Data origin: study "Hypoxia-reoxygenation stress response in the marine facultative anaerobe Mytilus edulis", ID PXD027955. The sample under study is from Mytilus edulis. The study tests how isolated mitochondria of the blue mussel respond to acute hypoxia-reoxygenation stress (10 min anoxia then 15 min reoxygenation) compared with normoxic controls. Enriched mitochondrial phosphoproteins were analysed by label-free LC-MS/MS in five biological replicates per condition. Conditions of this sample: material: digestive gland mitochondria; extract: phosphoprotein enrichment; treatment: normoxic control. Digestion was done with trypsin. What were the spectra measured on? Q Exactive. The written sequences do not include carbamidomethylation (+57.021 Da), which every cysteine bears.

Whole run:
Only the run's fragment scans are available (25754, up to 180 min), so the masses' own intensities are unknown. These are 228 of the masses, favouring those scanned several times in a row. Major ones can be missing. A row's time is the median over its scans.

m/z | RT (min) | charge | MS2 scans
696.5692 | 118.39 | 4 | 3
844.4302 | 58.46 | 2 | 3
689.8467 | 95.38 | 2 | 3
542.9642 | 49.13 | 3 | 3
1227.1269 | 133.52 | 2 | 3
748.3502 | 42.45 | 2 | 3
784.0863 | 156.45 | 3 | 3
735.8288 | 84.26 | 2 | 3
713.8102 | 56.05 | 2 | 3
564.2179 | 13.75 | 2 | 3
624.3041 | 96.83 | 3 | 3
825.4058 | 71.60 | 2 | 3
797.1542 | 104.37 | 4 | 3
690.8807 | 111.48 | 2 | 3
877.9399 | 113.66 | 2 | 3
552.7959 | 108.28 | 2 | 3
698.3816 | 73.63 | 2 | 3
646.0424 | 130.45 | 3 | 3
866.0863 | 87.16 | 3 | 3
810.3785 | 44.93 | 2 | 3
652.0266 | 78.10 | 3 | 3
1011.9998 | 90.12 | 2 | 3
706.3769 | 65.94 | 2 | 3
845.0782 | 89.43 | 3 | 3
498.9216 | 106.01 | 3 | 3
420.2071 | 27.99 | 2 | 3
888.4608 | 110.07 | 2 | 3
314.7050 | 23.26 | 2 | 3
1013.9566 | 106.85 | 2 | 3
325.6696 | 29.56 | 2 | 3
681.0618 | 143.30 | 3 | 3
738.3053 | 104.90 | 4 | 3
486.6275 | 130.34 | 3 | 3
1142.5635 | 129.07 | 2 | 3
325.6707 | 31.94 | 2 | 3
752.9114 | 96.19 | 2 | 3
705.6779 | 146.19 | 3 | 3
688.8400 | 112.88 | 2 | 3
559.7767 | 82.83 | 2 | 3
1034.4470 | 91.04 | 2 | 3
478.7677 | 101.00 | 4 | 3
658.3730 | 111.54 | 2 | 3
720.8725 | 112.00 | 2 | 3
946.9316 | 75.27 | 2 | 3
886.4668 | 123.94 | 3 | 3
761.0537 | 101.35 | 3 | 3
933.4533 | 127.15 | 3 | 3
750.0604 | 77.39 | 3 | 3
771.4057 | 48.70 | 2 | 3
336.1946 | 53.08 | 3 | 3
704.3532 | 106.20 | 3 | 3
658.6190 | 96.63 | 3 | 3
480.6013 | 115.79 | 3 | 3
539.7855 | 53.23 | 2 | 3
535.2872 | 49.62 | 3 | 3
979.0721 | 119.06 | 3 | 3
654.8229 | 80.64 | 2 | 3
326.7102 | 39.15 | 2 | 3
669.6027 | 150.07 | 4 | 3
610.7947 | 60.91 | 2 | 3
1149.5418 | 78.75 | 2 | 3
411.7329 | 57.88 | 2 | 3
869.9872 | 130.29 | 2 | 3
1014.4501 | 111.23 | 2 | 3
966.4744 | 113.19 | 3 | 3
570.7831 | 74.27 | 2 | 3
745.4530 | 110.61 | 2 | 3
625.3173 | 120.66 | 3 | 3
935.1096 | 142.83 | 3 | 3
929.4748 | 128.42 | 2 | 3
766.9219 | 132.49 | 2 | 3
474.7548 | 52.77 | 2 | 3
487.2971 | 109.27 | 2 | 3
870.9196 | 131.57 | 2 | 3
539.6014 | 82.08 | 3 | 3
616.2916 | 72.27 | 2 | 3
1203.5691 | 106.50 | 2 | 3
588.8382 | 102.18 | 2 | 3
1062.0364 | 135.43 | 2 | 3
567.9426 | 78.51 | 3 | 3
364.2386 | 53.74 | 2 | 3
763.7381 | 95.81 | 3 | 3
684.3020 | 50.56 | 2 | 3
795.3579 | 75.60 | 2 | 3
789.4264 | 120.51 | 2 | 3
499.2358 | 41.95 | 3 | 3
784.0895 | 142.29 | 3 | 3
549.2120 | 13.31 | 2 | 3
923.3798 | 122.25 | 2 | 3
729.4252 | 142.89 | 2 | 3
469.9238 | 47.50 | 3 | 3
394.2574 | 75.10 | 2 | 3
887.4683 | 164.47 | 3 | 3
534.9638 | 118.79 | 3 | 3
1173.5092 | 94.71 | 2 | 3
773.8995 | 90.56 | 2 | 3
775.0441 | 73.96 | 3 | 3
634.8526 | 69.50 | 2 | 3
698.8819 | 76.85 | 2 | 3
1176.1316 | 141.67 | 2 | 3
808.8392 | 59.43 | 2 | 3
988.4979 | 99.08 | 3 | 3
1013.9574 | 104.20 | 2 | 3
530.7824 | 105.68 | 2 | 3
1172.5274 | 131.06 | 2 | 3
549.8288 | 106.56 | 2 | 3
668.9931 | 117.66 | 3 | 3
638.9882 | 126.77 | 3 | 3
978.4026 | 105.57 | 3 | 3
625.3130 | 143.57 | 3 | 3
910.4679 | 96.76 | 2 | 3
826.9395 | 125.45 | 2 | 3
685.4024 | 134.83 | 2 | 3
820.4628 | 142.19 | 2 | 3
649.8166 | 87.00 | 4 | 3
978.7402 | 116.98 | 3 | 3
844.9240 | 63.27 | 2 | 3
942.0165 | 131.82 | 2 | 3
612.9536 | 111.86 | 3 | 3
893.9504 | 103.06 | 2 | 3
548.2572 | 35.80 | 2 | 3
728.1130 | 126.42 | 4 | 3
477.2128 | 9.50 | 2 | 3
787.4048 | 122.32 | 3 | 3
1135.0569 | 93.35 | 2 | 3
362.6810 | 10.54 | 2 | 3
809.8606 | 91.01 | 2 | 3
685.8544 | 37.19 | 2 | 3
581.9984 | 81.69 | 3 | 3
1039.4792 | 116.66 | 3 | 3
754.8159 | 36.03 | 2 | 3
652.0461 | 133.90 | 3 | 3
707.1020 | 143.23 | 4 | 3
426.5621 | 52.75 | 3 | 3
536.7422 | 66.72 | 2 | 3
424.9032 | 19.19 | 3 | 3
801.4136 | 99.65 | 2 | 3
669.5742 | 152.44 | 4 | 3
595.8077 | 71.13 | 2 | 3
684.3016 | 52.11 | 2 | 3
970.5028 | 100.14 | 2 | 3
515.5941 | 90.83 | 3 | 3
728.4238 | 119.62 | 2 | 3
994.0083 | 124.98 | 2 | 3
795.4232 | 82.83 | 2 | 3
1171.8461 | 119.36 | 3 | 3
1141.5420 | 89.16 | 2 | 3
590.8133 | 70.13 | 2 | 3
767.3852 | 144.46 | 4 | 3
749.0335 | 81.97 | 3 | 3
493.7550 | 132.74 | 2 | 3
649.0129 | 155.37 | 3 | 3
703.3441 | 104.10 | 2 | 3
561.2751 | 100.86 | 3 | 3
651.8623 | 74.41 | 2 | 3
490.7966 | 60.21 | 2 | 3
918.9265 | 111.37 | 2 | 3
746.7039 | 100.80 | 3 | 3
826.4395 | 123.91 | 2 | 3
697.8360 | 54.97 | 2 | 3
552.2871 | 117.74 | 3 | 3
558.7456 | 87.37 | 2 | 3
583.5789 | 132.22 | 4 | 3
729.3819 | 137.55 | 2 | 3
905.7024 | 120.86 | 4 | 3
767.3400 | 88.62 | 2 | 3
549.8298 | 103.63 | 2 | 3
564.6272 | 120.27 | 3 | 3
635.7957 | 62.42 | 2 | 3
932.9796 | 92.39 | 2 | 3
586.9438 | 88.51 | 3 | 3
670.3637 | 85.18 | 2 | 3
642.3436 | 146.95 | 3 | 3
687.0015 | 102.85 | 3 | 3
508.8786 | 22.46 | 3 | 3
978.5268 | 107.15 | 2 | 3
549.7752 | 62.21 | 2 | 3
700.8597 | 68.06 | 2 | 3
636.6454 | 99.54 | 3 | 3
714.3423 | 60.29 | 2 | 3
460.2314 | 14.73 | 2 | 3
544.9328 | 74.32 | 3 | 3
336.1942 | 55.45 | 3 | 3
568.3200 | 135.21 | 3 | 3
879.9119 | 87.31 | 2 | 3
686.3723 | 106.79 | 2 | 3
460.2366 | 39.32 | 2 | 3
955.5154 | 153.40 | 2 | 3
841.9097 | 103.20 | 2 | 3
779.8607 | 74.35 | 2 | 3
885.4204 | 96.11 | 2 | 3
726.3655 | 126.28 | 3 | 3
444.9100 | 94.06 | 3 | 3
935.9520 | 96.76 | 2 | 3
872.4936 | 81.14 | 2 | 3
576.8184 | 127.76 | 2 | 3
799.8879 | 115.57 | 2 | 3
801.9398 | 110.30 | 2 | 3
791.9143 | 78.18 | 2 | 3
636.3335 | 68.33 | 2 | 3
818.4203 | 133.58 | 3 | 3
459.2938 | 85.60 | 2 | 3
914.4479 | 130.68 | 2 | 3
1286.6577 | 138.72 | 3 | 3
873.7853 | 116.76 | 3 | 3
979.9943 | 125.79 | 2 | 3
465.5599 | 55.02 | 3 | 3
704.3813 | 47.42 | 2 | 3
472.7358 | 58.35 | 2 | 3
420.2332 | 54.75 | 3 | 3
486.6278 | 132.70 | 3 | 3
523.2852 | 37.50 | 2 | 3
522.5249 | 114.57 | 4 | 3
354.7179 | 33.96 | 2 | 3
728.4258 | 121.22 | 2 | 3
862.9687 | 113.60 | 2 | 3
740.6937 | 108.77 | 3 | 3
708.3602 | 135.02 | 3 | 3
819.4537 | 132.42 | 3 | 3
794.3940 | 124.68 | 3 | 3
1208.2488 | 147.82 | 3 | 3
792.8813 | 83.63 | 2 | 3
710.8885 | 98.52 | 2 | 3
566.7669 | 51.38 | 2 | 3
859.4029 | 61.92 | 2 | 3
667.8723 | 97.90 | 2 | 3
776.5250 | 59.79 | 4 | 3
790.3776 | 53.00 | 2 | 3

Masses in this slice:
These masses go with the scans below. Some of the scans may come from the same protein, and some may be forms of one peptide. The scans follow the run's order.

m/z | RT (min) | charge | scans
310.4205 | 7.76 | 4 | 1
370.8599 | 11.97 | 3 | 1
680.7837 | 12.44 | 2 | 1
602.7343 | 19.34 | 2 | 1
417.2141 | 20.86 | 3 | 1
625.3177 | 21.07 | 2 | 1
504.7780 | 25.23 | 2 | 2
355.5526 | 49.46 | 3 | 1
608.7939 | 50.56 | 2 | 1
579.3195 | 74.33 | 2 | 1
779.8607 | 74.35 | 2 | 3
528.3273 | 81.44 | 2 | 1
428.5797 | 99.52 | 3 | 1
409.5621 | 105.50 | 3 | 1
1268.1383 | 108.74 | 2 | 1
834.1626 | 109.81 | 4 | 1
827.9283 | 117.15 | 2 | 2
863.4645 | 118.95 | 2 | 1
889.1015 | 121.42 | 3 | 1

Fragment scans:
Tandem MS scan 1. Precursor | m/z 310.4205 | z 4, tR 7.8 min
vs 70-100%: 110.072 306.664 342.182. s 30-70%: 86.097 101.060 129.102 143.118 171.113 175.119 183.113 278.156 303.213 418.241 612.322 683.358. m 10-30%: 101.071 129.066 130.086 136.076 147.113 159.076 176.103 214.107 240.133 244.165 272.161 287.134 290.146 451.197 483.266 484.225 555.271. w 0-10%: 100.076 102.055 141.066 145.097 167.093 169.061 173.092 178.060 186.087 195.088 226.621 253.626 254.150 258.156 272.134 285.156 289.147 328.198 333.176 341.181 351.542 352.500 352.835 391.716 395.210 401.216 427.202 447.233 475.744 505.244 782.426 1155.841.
Fragment matches: 147.113 y1, 303.213 y2, 418.241 y3, 278.156 y4 2+, 612.322 y5, 306.664 y5 2+, 683.358 y6, 342.182 y6 2+, 782.426 y7, 391.716 y7 2+, 171.113 b2, 272.161 b3, 129.102 y1-H2O, 130.086 y1-NH3, 401.216 y3-NH3, 333.176 y6-H2O 2+, 447.233 y8-NH3 2+, 475.744 y9-NH3 2+, 254.150 b3-H2O, 143.118 a2, 244.165 a3, 129.066 AG internal, 141.066 TG-H2O internal, 145.097 AT-CO internal, 159.076 TG internal, 167.093 GH-CO internal, 173.092 AT internal, 186.087 GQ internal, 195.088 GH internal, 272.134 DR internal, 285.156 GQV internal, 287.134 TGQ internal, 101.071 Q immonium, 110.072 H immonium
Best hit: VATGQVAGHDRK
Est. probability: 99%
Protein: EML1_2 (MEDL_64875, A0A8S3VAL6)

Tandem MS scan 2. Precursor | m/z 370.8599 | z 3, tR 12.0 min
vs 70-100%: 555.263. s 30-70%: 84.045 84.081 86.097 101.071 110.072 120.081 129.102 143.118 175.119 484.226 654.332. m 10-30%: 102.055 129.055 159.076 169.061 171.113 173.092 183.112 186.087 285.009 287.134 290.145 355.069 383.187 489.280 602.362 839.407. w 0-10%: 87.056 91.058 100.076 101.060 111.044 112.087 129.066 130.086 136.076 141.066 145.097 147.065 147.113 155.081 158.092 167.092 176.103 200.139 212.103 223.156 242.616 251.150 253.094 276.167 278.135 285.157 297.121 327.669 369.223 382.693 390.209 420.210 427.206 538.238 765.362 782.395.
Against scan 1, this peptide measures about 128.10 Da lighter. Recurring here: that scan's b2. Shifted by that mass, divided by the ion's charge: that scan's y2 to 175.119 (y1 here), y3 to 290.145 (y2 here), y5 to 484.226 (y4 here), y5 2+ to 242.616 (y4 2+ here), y6 to 555.263 (y5 here).
Fragment matches: 175.119 y1, 290.145 y2, 427.206 y3, 484.226 y4, 242.616 y4 2+, 555.263 y5, 278.135 y5 2+, 654.332 y6, 327.669 y6 2+, 782.395 y7, 839.407 y8, 420.210 y8 2+, 171.113 b2, 158.092 y1-NH3, 538.238 y5-NH3, 765.362 y7-NH3, 382.693 y7-H2O 2+, 383.187 y7-NH3 2+, 143.118 a2, 129.066 AG internal, 141.066 TG-H2O internal, 145.097 AT-CO internal, 155.081 AT-H2O internal, 159.076 TG internal, 173.092 AT internal, 186.087 GQ internal, 253.094 HD internal, 285.157 GQV internal, 287.134 TGQ internal, 84.045 Q-NH3 immonium, 101.071 Q immonium, 110.072 H immonium, 112.087 R-NH3 immonium
Best hit: VATGQVAGHDR
Est. probability: 99%
Protein: EML1_2 (MEDL_64875, A0A8S3VAL6)

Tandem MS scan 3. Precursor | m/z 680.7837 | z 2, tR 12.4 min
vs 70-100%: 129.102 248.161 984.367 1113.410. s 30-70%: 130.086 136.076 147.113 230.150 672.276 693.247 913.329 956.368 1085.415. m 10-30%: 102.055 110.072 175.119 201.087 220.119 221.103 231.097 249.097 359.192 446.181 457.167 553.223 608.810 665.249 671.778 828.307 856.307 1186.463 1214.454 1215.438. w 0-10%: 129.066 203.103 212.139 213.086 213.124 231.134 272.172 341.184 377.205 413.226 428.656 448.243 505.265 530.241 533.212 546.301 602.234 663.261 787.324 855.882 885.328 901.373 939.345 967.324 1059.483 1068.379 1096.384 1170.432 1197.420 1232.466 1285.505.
Fragment matches: 147.113 y1, 248.161 y2, 377.205 y3, 448.243 y4, 505.265 y5, 446.181 b3, 533.212 b4, 693.247 b5, 856.307 b6, 428.656 b6 2+, 913.329 b7, 457.167 b7 2+, 984.367 b8, 1113.410 b9, 1214.454 b10, 129.102 y1-H2O, 130.086 y1-NH3, 230.150 y2-H2O, 231.134 y2-NH3, 359.192 y3-H2O, 1186.463 y10-H2O, 1096.384 b9-NH3, 1197.420 b10-NH3, 665.249 a5, 828.307 a6, 885.328 a7, 956.368 a8, 1085.415 a9, 671.778 parent-H2O 2+, 672.276 parent-NH3 2+, 129.066 GA internal, 201.087 AE internal, 203.103 ET-CO internal, 213.086 ET-H2O internal, 231.097 ET internal, 102.055 E immonium, 136.076 Y immonium
Best hit: RCESCYGAETK
Est. probability: 99%
Protein: Endoplasmic reticulum-Golgi intermediate compartment protein 3 (MEDL_3341, A0A8S3PXU0)

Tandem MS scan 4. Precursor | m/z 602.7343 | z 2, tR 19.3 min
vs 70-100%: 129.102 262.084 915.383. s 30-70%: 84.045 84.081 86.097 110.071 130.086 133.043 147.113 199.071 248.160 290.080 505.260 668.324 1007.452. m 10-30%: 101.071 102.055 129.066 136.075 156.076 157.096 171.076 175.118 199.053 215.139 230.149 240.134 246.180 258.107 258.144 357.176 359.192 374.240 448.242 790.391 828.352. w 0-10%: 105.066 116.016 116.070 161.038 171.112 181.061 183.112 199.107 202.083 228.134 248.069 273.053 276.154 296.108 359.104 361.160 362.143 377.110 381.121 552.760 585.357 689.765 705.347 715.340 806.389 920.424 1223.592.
Against scan 3, the neutral mass is about 156.10 Da lighter. Shared peaks include scan 3's y1, y2, y4 and y5. Shifted by that mass: scan 3's b3 to 290.080 (b2 here), b4 to 377.110 (b3 here).
Fragment matches: 147.113 y1, 248.160 y2, 448.242 y4, 505.260 y5, 668.324 y6, 828.352 y7, 915.383 y8, 290.080 b2, 377.110 b3, 129.102 y1-H2O, 130.086 y1-NH3, 230.149 y2-H2O, 359.192 y3-H2O, 359.104 b3-H2O, 133.043 a1, 262.084 a2, 101.071 GA-CO internal, 129.066 GA internal, 248.069 SC internal, 258.107 GAE internal, 381.121 CYG internal, 84.045 E-H2O immonium, 84.081 K-NH3 immonium, 102.055 E immonium, 136.075 Y immonium
Best hit: CESCYGAETK
Est. probability: 99%
Protein: Endoplasmic reticulum-Golgi intermediate compartment protein 3 (MEDL_3341, A0A8S3PXU0)

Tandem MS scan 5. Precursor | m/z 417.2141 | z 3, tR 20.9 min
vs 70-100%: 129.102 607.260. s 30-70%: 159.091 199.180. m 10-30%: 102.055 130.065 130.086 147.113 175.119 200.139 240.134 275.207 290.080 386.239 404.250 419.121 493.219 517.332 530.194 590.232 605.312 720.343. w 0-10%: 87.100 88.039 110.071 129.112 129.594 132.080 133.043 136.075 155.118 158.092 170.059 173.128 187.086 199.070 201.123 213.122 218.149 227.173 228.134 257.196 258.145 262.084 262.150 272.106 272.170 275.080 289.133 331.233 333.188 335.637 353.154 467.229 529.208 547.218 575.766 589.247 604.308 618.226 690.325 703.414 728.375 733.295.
Fragment matches: 147.113 y1, 275.207 y2, 404.250 y3, 517.332 y4, 703.414 y5, 289.133 b2, 547.218 b4, 733.295 b5, 129.102 y1-H2O, 130.086 y1-NH3, 257.196 y2-H2O, 129.594 y2-NH3 2+, 386.239 y3-H2O, 272.106 b2-NH3, 529.208 b4-H2O, 530.194 b4-NH3, 419.121 CEE internal, 102.055 E immonium, 133.043 C(cam) immonium, 159.091 W immonium
Best hit: KCEEWIEKK
Est. probability: 99%
Protein: Transmembrane protein 143 (MEDL_32206, A0A8S3SL11)

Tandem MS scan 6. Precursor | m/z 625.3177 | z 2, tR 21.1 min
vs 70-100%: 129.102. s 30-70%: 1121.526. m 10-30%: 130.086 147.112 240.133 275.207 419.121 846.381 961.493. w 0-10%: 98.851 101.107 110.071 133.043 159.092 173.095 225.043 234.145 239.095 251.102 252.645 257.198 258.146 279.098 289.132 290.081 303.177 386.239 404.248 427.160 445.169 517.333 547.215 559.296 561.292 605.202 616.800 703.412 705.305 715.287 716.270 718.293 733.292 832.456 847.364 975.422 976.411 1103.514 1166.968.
The same neutral mass as scan 5, at another charge and at about the same time. Recurring here: that scan's b2, b4, b5, y1, y2, y3, y4 and y5.
Fragment matches: 147.112 y1, 275.207 y2, 404.248 y3, 517.333 y4, 703.412 y5, 832.456 y6, 961.493 y7, 1121.526 y8, 289.132 b2, 547.215 b4, 733.292 b5, 846.381 b6, 975.422 b7, 1103.514 b8, 129.102 y1-H2O, 130.086 y1-NH3, 257.198 y2-H2O, 386.239 y3-H2O, 715.287 b5-H2O, 716.270 b5-NH3, 101.107 a1, 705.305 a5, 616.800 parent-NH3 2+, 240.133 EK-H2O internal, 258.146 EK internal, 290.081 CE internal, 419.121 CEE internal, 427.160 EEW-H2O internal, 445.169 EEW internal, 605.202 CEEW internal, 133.043 C(cam) immonium, 159.092 W immonium
Best hit: KCEEWIEKK
Est. probability: 99%
Protein: Transmembrane protein 143 (MEDL_32206, A0A8S3SL11)

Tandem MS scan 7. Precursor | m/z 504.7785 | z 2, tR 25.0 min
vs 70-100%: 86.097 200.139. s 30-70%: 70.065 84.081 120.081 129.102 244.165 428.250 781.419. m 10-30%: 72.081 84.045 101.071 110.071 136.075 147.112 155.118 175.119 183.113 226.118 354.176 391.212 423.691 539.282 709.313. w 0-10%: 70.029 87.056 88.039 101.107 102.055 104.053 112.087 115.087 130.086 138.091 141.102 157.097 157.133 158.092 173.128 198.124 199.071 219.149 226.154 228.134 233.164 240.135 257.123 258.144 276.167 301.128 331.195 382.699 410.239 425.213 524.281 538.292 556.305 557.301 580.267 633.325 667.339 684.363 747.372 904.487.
Fragment matches: 147.112 y1, 244.165 y2, 331.195 y3, 428.250 y4, 556.305 y5, 684.363 y6, 781.419 y7, 391.212 y7 2+, 228.134 b2, 129.102 y1-H2O, 130.086 y1-NH3, 226.154 y2-H2O, 410.239 y4-H2O, 538.292 y5-H2O, 539.282 y5-NH3, 667.339 y6-NH3, 382.699 y7-NH3 2+, 747.372 b7-H2O, 87.056 a1, 200.139 a2, 198.124 PQ-CO internal, 226.118 PQ internal, 257.123 QQ internal, 354.176 PQQ internal, 70.065 P immonium, 84.045 Q-NH3 immonium, 84.081 K-NH3 immonium, 86.097 L/I immonium, 101.071 Q immonium, 101.107 K immonium
Best hit: NLPQQPSPK
Est. probability: 99%
Protein: Transmembrane protein 143 (MEDL_32206, A0A8S3SL11)

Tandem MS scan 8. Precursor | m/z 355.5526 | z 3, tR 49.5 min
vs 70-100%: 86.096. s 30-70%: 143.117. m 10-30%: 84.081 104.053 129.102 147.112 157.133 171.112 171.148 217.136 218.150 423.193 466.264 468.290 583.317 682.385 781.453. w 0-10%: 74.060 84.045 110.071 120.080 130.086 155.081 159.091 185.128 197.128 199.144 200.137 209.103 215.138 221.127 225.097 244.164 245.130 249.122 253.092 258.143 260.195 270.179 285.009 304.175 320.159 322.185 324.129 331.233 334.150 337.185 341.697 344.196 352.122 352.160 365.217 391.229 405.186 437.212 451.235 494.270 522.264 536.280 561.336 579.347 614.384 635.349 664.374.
Fragment matches: 147.112 y1, 74.060 y1 2+, 260.195 y2, 331.233 y3, 468.290 y4, 583.317 y5, 682.385 y6, 341.697 y6 2+, 781.453 y7, 391.229 y7 2+, 185.128 b2, 129.102 y1-H2O, 130.086 y1-NH3, 664.374 y6-H2O, 579.347 b6-H2O, 157.133 a2, 143.117 AV-CO internal, 171.112 AV internal, 171.148 VV-CO internal, 199.144 VV internal, 209.103 HA internal, 225.097 DH-CO internal, 253.092 DH internal, 270.179 AVV internal, 322.185 HAL internal, 324.129 DHA internal, 352.160 VDH internal, 437.212 DHAL internal, 84.081 K-NH3 immonium, 86.096 L/I immonium, 110.071 H immonium
Best hit: IAVVVDHALK
Est. probability: 99%
Protein: Uncharacterized protein (MEDL_9730, A0A8S3QH11)

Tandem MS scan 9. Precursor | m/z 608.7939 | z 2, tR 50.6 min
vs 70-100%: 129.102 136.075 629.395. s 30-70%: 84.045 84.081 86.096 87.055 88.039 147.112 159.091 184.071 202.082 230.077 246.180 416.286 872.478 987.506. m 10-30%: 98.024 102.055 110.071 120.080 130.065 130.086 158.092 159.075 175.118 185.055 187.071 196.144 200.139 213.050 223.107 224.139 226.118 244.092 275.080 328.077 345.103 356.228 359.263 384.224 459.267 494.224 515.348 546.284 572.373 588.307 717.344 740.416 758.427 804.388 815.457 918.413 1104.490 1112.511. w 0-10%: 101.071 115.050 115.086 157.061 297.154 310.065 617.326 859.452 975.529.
Fragment matches: 147.112 y1, 246.180 y2, 359.263 y3, 416.286 y4, 515.348 y5, 572.373 y6, 629.395 y7, 815.457 y9, 872.478 y10, 987.506 y11, 230.077 b2, 345.103 b3, 129.102 y1-H2O, 130.086 y1-NH3, 213.050 b2-NH3, 328.077 b3-NH3, 87.055 a1, 202.082 a2, 115.050 GG internal, 159.075 GE-CO internal, 187.071 GE internal, 244.092 GGE internal, 84.045 E-H2O immonium, 84.081 K-NH3 immonium, 86.096 L/I immonium, 88.039 D immonium, 102.055 E immonium
Best hit: NDDGGEGGVGLVK
Est. probability: 99%
Protein: Poly [ADP-ribose] polymerase (MEDL_43402, A0A8S3TGB5)

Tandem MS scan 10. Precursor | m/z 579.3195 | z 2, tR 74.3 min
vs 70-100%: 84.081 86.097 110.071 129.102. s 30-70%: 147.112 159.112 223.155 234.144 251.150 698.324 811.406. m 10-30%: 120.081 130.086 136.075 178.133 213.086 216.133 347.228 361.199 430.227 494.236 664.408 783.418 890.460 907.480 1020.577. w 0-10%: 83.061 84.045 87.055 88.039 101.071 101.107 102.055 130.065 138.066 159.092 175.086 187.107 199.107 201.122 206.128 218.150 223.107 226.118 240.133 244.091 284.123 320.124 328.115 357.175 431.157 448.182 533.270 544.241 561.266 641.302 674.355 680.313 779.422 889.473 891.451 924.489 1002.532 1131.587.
Fragment matches: 147.112 y1, 234.144 y2, 347.228 y3, 664.408 y6, 779.422 y7, 907.480 y8, 1020.577 y9, 251.150 b2, 494.236 b4, 641.302 b5, 698.324 b6, 811.406 b7, 924.489 b8, 129.102 y1-H2O, 130.086 y1-NH3, 216.133 y2-H2O, 889.473 y8-H2O, 890.460 y8-NH3, 361.199 b3-H2O, 680.313 b6-H2O, 223.155 a2, 201.122 LS internal, 244.091 QD internal, 320.124 DFG internal, 357.175 LQD internal, 448.182 QDFG internal, 84.045 Q-NH3 immonium, 84.081 K-NH3 immonium, 86.097 L/I immonium, 88.039 D immonium, 101.071 Q immonium, 101.107 K immonium, 110.071 H immonium, 120.081 F immonium
Best hit: HLQDFGILSK
Est. probability: 99%
Protein: Transmembrane protein 143 (MEDL_32206, A0A8S3SL11)

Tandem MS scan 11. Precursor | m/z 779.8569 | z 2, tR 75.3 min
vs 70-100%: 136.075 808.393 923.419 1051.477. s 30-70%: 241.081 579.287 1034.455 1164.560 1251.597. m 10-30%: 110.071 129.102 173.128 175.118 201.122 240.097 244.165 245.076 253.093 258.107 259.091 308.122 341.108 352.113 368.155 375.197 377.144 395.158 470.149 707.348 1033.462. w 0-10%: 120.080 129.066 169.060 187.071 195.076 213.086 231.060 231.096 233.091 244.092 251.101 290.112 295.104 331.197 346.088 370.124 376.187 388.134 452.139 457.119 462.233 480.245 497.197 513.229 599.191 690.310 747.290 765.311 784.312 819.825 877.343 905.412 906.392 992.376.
Fragment matches: nothing assigned
Best hit: unassigned

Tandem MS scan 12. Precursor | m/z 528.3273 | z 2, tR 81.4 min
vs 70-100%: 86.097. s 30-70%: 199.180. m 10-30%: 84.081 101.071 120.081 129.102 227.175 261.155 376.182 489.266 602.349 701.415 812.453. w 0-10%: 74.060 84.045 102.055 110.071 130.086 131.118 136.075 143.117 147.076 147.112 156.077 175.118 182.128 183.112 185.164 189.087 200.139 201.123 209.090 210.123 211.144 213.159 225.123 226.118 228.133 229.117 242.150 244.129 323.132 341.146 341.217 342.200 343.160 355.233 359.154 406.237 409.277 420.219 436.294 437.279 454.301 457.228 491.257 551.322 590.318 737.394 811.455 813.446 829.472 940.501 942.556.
Fragment matches: 147.112 y1, 261.155 y2, 376.182 y3, 489.266 y4, 602.349 y5, 701.415 y6, 829.472 y7, 942.556 y8, 227.175 b2, 355.233 b3, 454.301 b4, 129.102 y1-H2O, 130.086 y1-NH3, 244.129 y2-NH3, 359.154 y3-NH3, 812.453 y7-NH3, 406.237 y7-H2O 2+, 436.294 b4-H2O, 437.279 b4-NH3, 199.180 a2, 185.164 VL-CO internal, 200.139 QV-CO internal, 201.123 LD-CO internal, 213.159 VL internal, 228.133 QV internal, 229.117 LD internal, 242.150 LQ internal, 341.217 LQV internal, 342.200 LLD internal, 343.160 LDN internal, 84.045 Q-NH3 immonium, 84.081 K-NH3 immonium, 86.097 L/I immonium, 101.071 Q immonium
Best hit: ILQVLLDNK
Est. probability: 99%
Protein: Poly [ADP-ribose] polymerase (MEDL_43402, A0A8S3TGB5)

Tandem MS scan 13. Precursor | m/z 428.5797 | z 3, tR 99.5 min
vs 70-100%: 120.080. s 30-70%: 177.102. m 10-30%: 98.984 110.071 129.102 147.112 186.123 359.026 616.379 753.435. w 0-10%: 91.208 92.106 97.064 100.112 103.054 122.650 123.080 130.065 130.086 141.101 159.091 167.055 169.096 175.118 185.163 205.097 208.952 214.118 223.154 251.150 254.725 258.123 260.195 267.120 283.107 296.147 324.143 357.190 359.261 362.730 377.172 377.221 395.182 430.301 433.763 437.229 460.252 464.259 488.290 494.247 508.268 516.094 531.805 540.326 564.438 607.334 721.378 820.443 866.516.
Fragment matches: 147.112 y1, 260.195 y2, 359.261 y3, 430.301 y4, 616.379 y5, 753.435 y6, 377.221 y6 2+, 866.516 y7, 433.763 y7 2+, 540.326 y9 2+, 205.097 b2, 129.102 y1-H2O, 130.086 y1-NH3, 531.805 y9-NH3 2+, 177.102 a2, 186.123 NV-CO internal, 214.118 NV internal, 223.154 LH-CO internal, 251.150 LH internal, 258.123 WA internal, 296.147 HW-CO internal, 324.143 HW internal, 357.190 WAV internal, 395.182 HWA internal, 437.229 LHW internal, 464.259 NVLH internal, 494.247 HWAV internal, 508.268 LHWA internal, 110.071 H immonium, 120.080 F immonium, 159.091 W immonium
Best hit: GFNVLHWAVLK
Est. probability: 99%
Protein: Poly [ADP-ribose] polymerase (MEDL_43402, A0A8S3TGB5)

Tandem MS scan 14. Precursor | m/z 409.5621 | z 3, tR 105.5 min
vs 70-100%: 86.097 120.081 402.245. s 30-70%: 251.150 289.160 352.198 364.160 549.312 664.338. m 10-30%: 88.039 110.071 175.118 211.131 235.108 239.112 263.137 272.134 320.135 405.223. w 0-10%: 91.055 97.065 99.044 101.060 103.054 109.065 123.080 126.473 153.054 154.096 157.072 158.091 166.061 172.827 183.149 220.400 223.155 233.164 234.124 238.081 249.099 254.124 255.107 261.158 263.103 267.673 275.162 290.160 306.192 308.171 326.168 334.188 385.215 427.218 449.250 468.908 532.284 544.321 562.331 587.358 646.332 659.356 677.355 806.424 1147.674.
Fragment matches: 175.118 y1, 289.160 y2, 402.245 y3, 549.312 y4, 275.162 y4 2+, 664.338 y5, 251.150 b2, 352.198 b3, 449.250 b4, 562.331 b5, 677.355 b6, 158.091 y1-NH3, 272.134 y2-NH3, 385.215 y3-NH3, 532.284 y4-NH3, 646.332 y5-H2O, 334.188 b3-H2O, 544.321 b5-H2O, 659.356 b6-H2O, 806.424 b7-H2O, 223.155 a2, 233.164 FL-CO internal, 235.108 DF-CO internal, 239.112 HT internal, 261.158 FL internal, 263.103 DF internal, 326.168 PLD internal, 427.218 TPLD internal, 86.097 L/I immonium, 88.039 D immonium, 110.071 H immonium, 120.081 F immonium
Best hit: LHTPLDFLNR at M+1
Est. probability: 90%
Protein: Potassium channel subfamily K member 9,Potassium channel subfamily K member 10,Potassium channel subfamily K member 16 (MEDL_19329, A0A8S3RDV3)

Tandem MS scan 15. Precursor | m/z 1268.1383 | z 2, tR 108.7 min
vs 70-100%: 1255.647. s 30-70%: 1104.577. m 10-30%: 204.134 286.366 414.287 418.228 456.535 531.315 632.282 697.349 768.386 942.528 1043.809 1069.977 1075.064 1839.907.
Fragment matches: 204.134 y2, 418.228 y4, 531.315 y5, 942.528 y9, 1255.647 y12, 697.349 b7, 768.386 b8
Best hit: GSQDPVLAVEFHPSEPNSIIDVGK
Est. probability: 90%
Protein: EML1_2 (MEDL_64875, A0A8S3VAL6)

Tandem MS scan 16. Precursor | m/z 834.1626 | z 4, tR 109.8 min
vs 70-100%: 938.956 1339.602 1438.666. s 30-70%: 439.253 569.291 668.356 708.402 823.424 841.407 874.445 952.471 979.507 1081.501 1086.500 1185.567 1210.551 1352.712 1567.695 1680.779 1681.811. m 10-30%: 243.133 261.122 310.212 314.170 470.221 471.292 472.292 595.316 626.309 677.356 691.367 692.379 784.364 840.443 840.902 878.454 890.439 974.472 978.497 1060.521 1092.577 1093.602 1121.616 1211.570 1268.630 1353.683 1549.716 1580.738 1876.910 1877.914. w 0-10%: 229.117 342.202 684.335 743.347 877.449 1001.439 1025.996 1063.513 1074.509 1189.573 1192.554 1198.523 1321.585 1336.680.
Fragment matches: 595.316 y4, 708.402 y5, 823.424 y6, 952.471 y7, 1081.501 y8, 1210.551 y9, 1339.602 y10, 1438.666 y11, 1567.695 y12, 784.364 y12 2+, 1680.779 y13, 840.902 y13 2+, 890.439 y14 2+, 1876.910 y15, 938.956 y15 2+, 626.309 y15 3+, 974.472 y16 2+, 314.170 b3, 1086.500 b10, 1185.567 b11, 691.367 y5-NH3, 1063.513 y8-H2O, 1192.554 y9-H2O, 1321.585 y10-H2O, 1549.716 y12-H2O, 470.221 b9-H2O 2+, 684.335 b13-H2O 2+, 874.445 b17-H2O 2+, 1877.914 b18-NH3, 229.117 EV internal, 243.133 LE internal, 310.212 PVL internal, 342.202 VLE internal, 439.253 PVLE internal, 569.291 PKN(+0.98)EV internal, 668.356 PKN(+0.98)EVV internal, 841.407 y13 2+ iso1
Best hit: LAETSDPKN(+0.98)EVVTAPVLEVEEEEDLYKER at M+1
Est. probability: 90%
Protein: Transmembrane protein 143 (MEDL_32206, A0A8S3SL11)

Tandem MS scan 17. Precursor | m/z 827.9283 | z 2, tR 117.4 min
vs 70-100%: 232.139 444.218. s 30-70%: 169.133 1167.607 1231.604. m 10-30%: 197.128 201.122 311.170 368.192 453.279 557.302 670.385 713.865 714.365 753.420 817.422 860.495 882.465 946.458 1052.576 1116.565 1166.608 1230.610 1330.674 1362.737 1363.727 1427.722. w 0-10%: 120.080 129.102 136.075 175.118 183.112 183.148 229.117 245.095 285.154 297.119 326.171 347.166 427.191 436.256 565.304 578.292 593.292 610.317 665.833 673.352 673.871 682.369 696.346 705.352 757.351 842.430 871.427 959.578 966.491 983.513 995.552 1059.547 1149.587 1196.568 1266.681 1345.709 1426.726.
Fragment matches: 175.118 y1, 232.139 y2, 347.166 y3, 444.218 y4, 557.302 y5, 670.385 y6, 817.422 y7, 946.458 y8, 1059.547 y9, 1116.565 y10, 1230.610 y11, 1426.726 y13, 713.865 y13 2+, 229.117 b2, 326.171 b3, 427.191 y4-NH3, 753.420 y7-CH4SO, 882.465 y8-CH4SO, 995.552 y9-CH4SO, 1166.608 y11-CH4SO, 1362.737 y13-CH4SO, 705.352 y13-NH3 2+, 578.292 b6-H2O, 201.122 a2, 169.133 VP-CO internal, 197.128 VP internal, 285.154 NGL internal, 311.170 PVN internal, 368.192 PVNG internal, 610.317 PVNGLE internal, 714.365 y13 2+ iso1, 1231.604 y11 iso1
Best hit: EVPVNGLEM(+15.99)LLPDGR
Est. probability: 99%
Protein: Transmembrane protein 143 (MEDL_32206, A0A8S3SL11)

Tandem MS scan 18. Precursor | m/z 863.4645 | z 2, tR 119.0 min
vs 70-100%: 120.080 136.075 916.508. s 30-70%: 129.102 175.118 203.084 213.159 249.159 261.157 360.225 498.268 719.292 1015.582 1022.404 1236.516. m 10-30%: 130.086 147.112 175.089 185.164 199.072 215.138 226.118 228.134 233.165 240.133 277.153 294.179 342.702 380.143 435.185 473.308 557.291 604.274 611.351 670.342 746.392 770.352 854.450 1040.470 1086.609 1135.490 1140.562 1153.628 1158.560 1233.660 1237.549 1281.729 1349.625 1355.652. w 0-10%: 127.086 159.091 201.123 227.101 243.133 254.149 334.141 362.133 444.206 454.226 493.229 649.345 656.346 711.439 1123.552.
Fragment matches: 147.112 y1, 261.157 y2, 360.225 y3, 473.308 y4, 746.392 y7, 916.508 y9, 1015.582 y10, 1086.609 y11, 1233.660 y12, 277.153 b2, 493.229 b4, 129.102 y1-H2O, 130.086 y1-NH3, 249.159 a2, 854.450 parent-H2O 2+, 185.164 IV-CO internal, 213.159 IV internal, 228.134 AVG internal, 334.141 DFA internal, 362.133 YTD-H2O internal, 380.143 YTD internal, 435.185 TDFA internal, 120.080 F immonium, 136.075 Y immonium
Best hit: IYTDFAVGLDSAIVNK
Est. probability: 90%
Protein: Transmembrane protein 143 (MEDL_32206, A0A8S3SL11)

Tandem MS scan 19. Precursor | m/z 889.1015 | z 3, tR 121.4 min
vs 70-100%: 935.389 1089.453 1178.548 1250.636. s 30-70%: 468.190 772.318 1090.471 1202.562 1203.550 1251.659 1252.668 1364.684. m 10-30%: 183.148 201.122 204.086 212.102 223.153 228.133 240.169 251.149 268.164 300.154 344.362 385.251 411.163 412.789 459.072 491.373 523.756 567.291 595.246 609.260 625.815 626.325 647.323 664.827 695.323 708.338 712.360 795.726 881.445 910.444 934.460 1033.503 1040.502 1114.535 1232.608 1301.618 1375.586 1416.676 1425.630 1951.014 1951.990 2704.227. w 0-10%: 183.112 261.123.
Fragment matches: 712.360 y6, 1040.502 y9, 1250.636 y11, 625.815 y11 2+, 1364.684 y12, 251.149 b2, 772.318 b7, 935.389 b8, 468.190 b8 2+, 1089.453 b10, 1202.562 b11, 1301.618 b12, 708.338 b13 2+, 695.323 y6-NH3, 1232.608 y11-H2O, 223.153 a2, 183.112 LS-H2O internal, 201.122 LS internal, 212.102 NP internal, 261.123 YP internal, 268.164 PGI internal, 300.154 IAD internal
Best hit: HLSFGDDYPGIVNPLDNVEHIADK
Est. probability: 90%
Protein: Endoplasmic reticulum-Golgi intermediate compartment protein 3 (MEDL_3341, A0A8S3PXU0)

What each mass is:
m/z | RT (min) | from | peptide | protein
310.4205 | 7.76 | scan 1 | VATGQVAGHDRK | EML1_2 (A0A8S3VAL6)
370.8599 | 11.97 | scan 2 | VATGQVAGHDR | EML1_2 (A0A8S3VAL6)
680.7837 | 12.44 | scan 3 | RCESCYGAETK | Endoplasmic reticulum-Golgi intermediate compartment protein 3 (A0A8S3PXU0)
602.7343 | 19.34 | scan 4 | CESCYGAETK | Endoplasmic reticulum-Golgi intermediate compartment protein 3 (A0A8S3PXU0)
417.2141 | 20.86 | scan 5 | KCEEWIEKK | Transmembrane protein 143 (A0A8S3SL11)
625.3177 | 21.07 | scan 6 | KCEEWIEKK | Transmembrane protein 143 (A0A8S3SL11)
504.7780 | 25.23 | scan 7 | NLPQQPSPK | Transmembrane protein 143 (A0A8S3SL11)
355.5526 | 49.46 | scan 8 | IAVVVDHALK | Uncharacterized protein (A0A8S3QH11)
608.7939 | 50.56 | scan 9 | NDDGGEGGVGLVK | Poly [ADP-ribose] polymerase (A0A8S3TGB5)
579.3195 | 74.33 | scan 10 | HLQDFGILSK | Transmembrane protein 143 (A0A8S3SL11)
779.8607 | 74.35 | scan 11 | not assigned | -
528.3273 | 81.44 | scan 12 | ILQVLLDNK | Poly [ADP-ribose] polymerase (A0A8S3TGB5)
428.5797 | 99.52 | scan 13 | GFNVLHWAVLK | Poly [ADP-ribose] polymerase (A0A8S3TGB5)
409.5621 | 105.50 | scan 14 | LHTPLDFLNR at M+1 | Potassium channel subfamily K member 9,Potassium channel subfamily K member 10,Potassium channel subfamily K member 16 (A0A8S3RDV3)
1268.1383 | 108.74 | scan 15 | GSQDPVLAVEFHPSEPNSIIDVGK | EML1_2 (A0A8S3VAL6)
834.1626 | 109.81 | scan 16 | LAETSDPKN(+0.98)EVVTAPVLEVEEEEDLYKER at M+1 | Transmembrane protein 143 (A0A8S3SL11)
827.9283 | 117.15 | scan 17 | EVPVNGLEM(+15.99)LLPDGR | Transmembrane protein 143 (A0A8S3SL11)
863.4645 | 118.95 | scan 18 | IYTDFAVGLDSAIVNK | Transmembrane protein 143 (A0A8S3SL11)
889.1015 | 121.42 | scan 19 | HLSFGDDYPGIVNPLDNVEHIADK | Endoplasmic reticulum-Golgi intermediate compartment protein 3 (A0A8S3PXU0)

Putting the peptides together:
- Scans 1, 2 and 15: 3 peptides of EML1_2 (MEDL_64875, A0A8S3VAL6). These scans cover residues 13-24 and 103-126 of its 588 residues.
- Scans 3, 4 and 19: 3 peptides of Endoplasmic reticulum-Golgi intermediate compartment protein 3 (MEDL_3341, A0A8S3PXU0). These scans cover residues 146-156 and 253-276 of its 388 residues.
- Scans 5, 6, 7, 10, 16, 17 and 18: 6 peptides of Transmembrane protein 143 (MEDL_32206, A0A8S3SL11). These scans cover residues 49-77, 104-119, 262-276, 412-420, 435-444 and 460-468 of its 505 residues.
- Scans 9, 12 and 13: 3 peptides of Poly [ADP-ribose] polymerase (MEDL_43402, A0A8S3TGB5). These scans cover residues 190-202, 553-561 and 1373-1383 of its 1746 residues.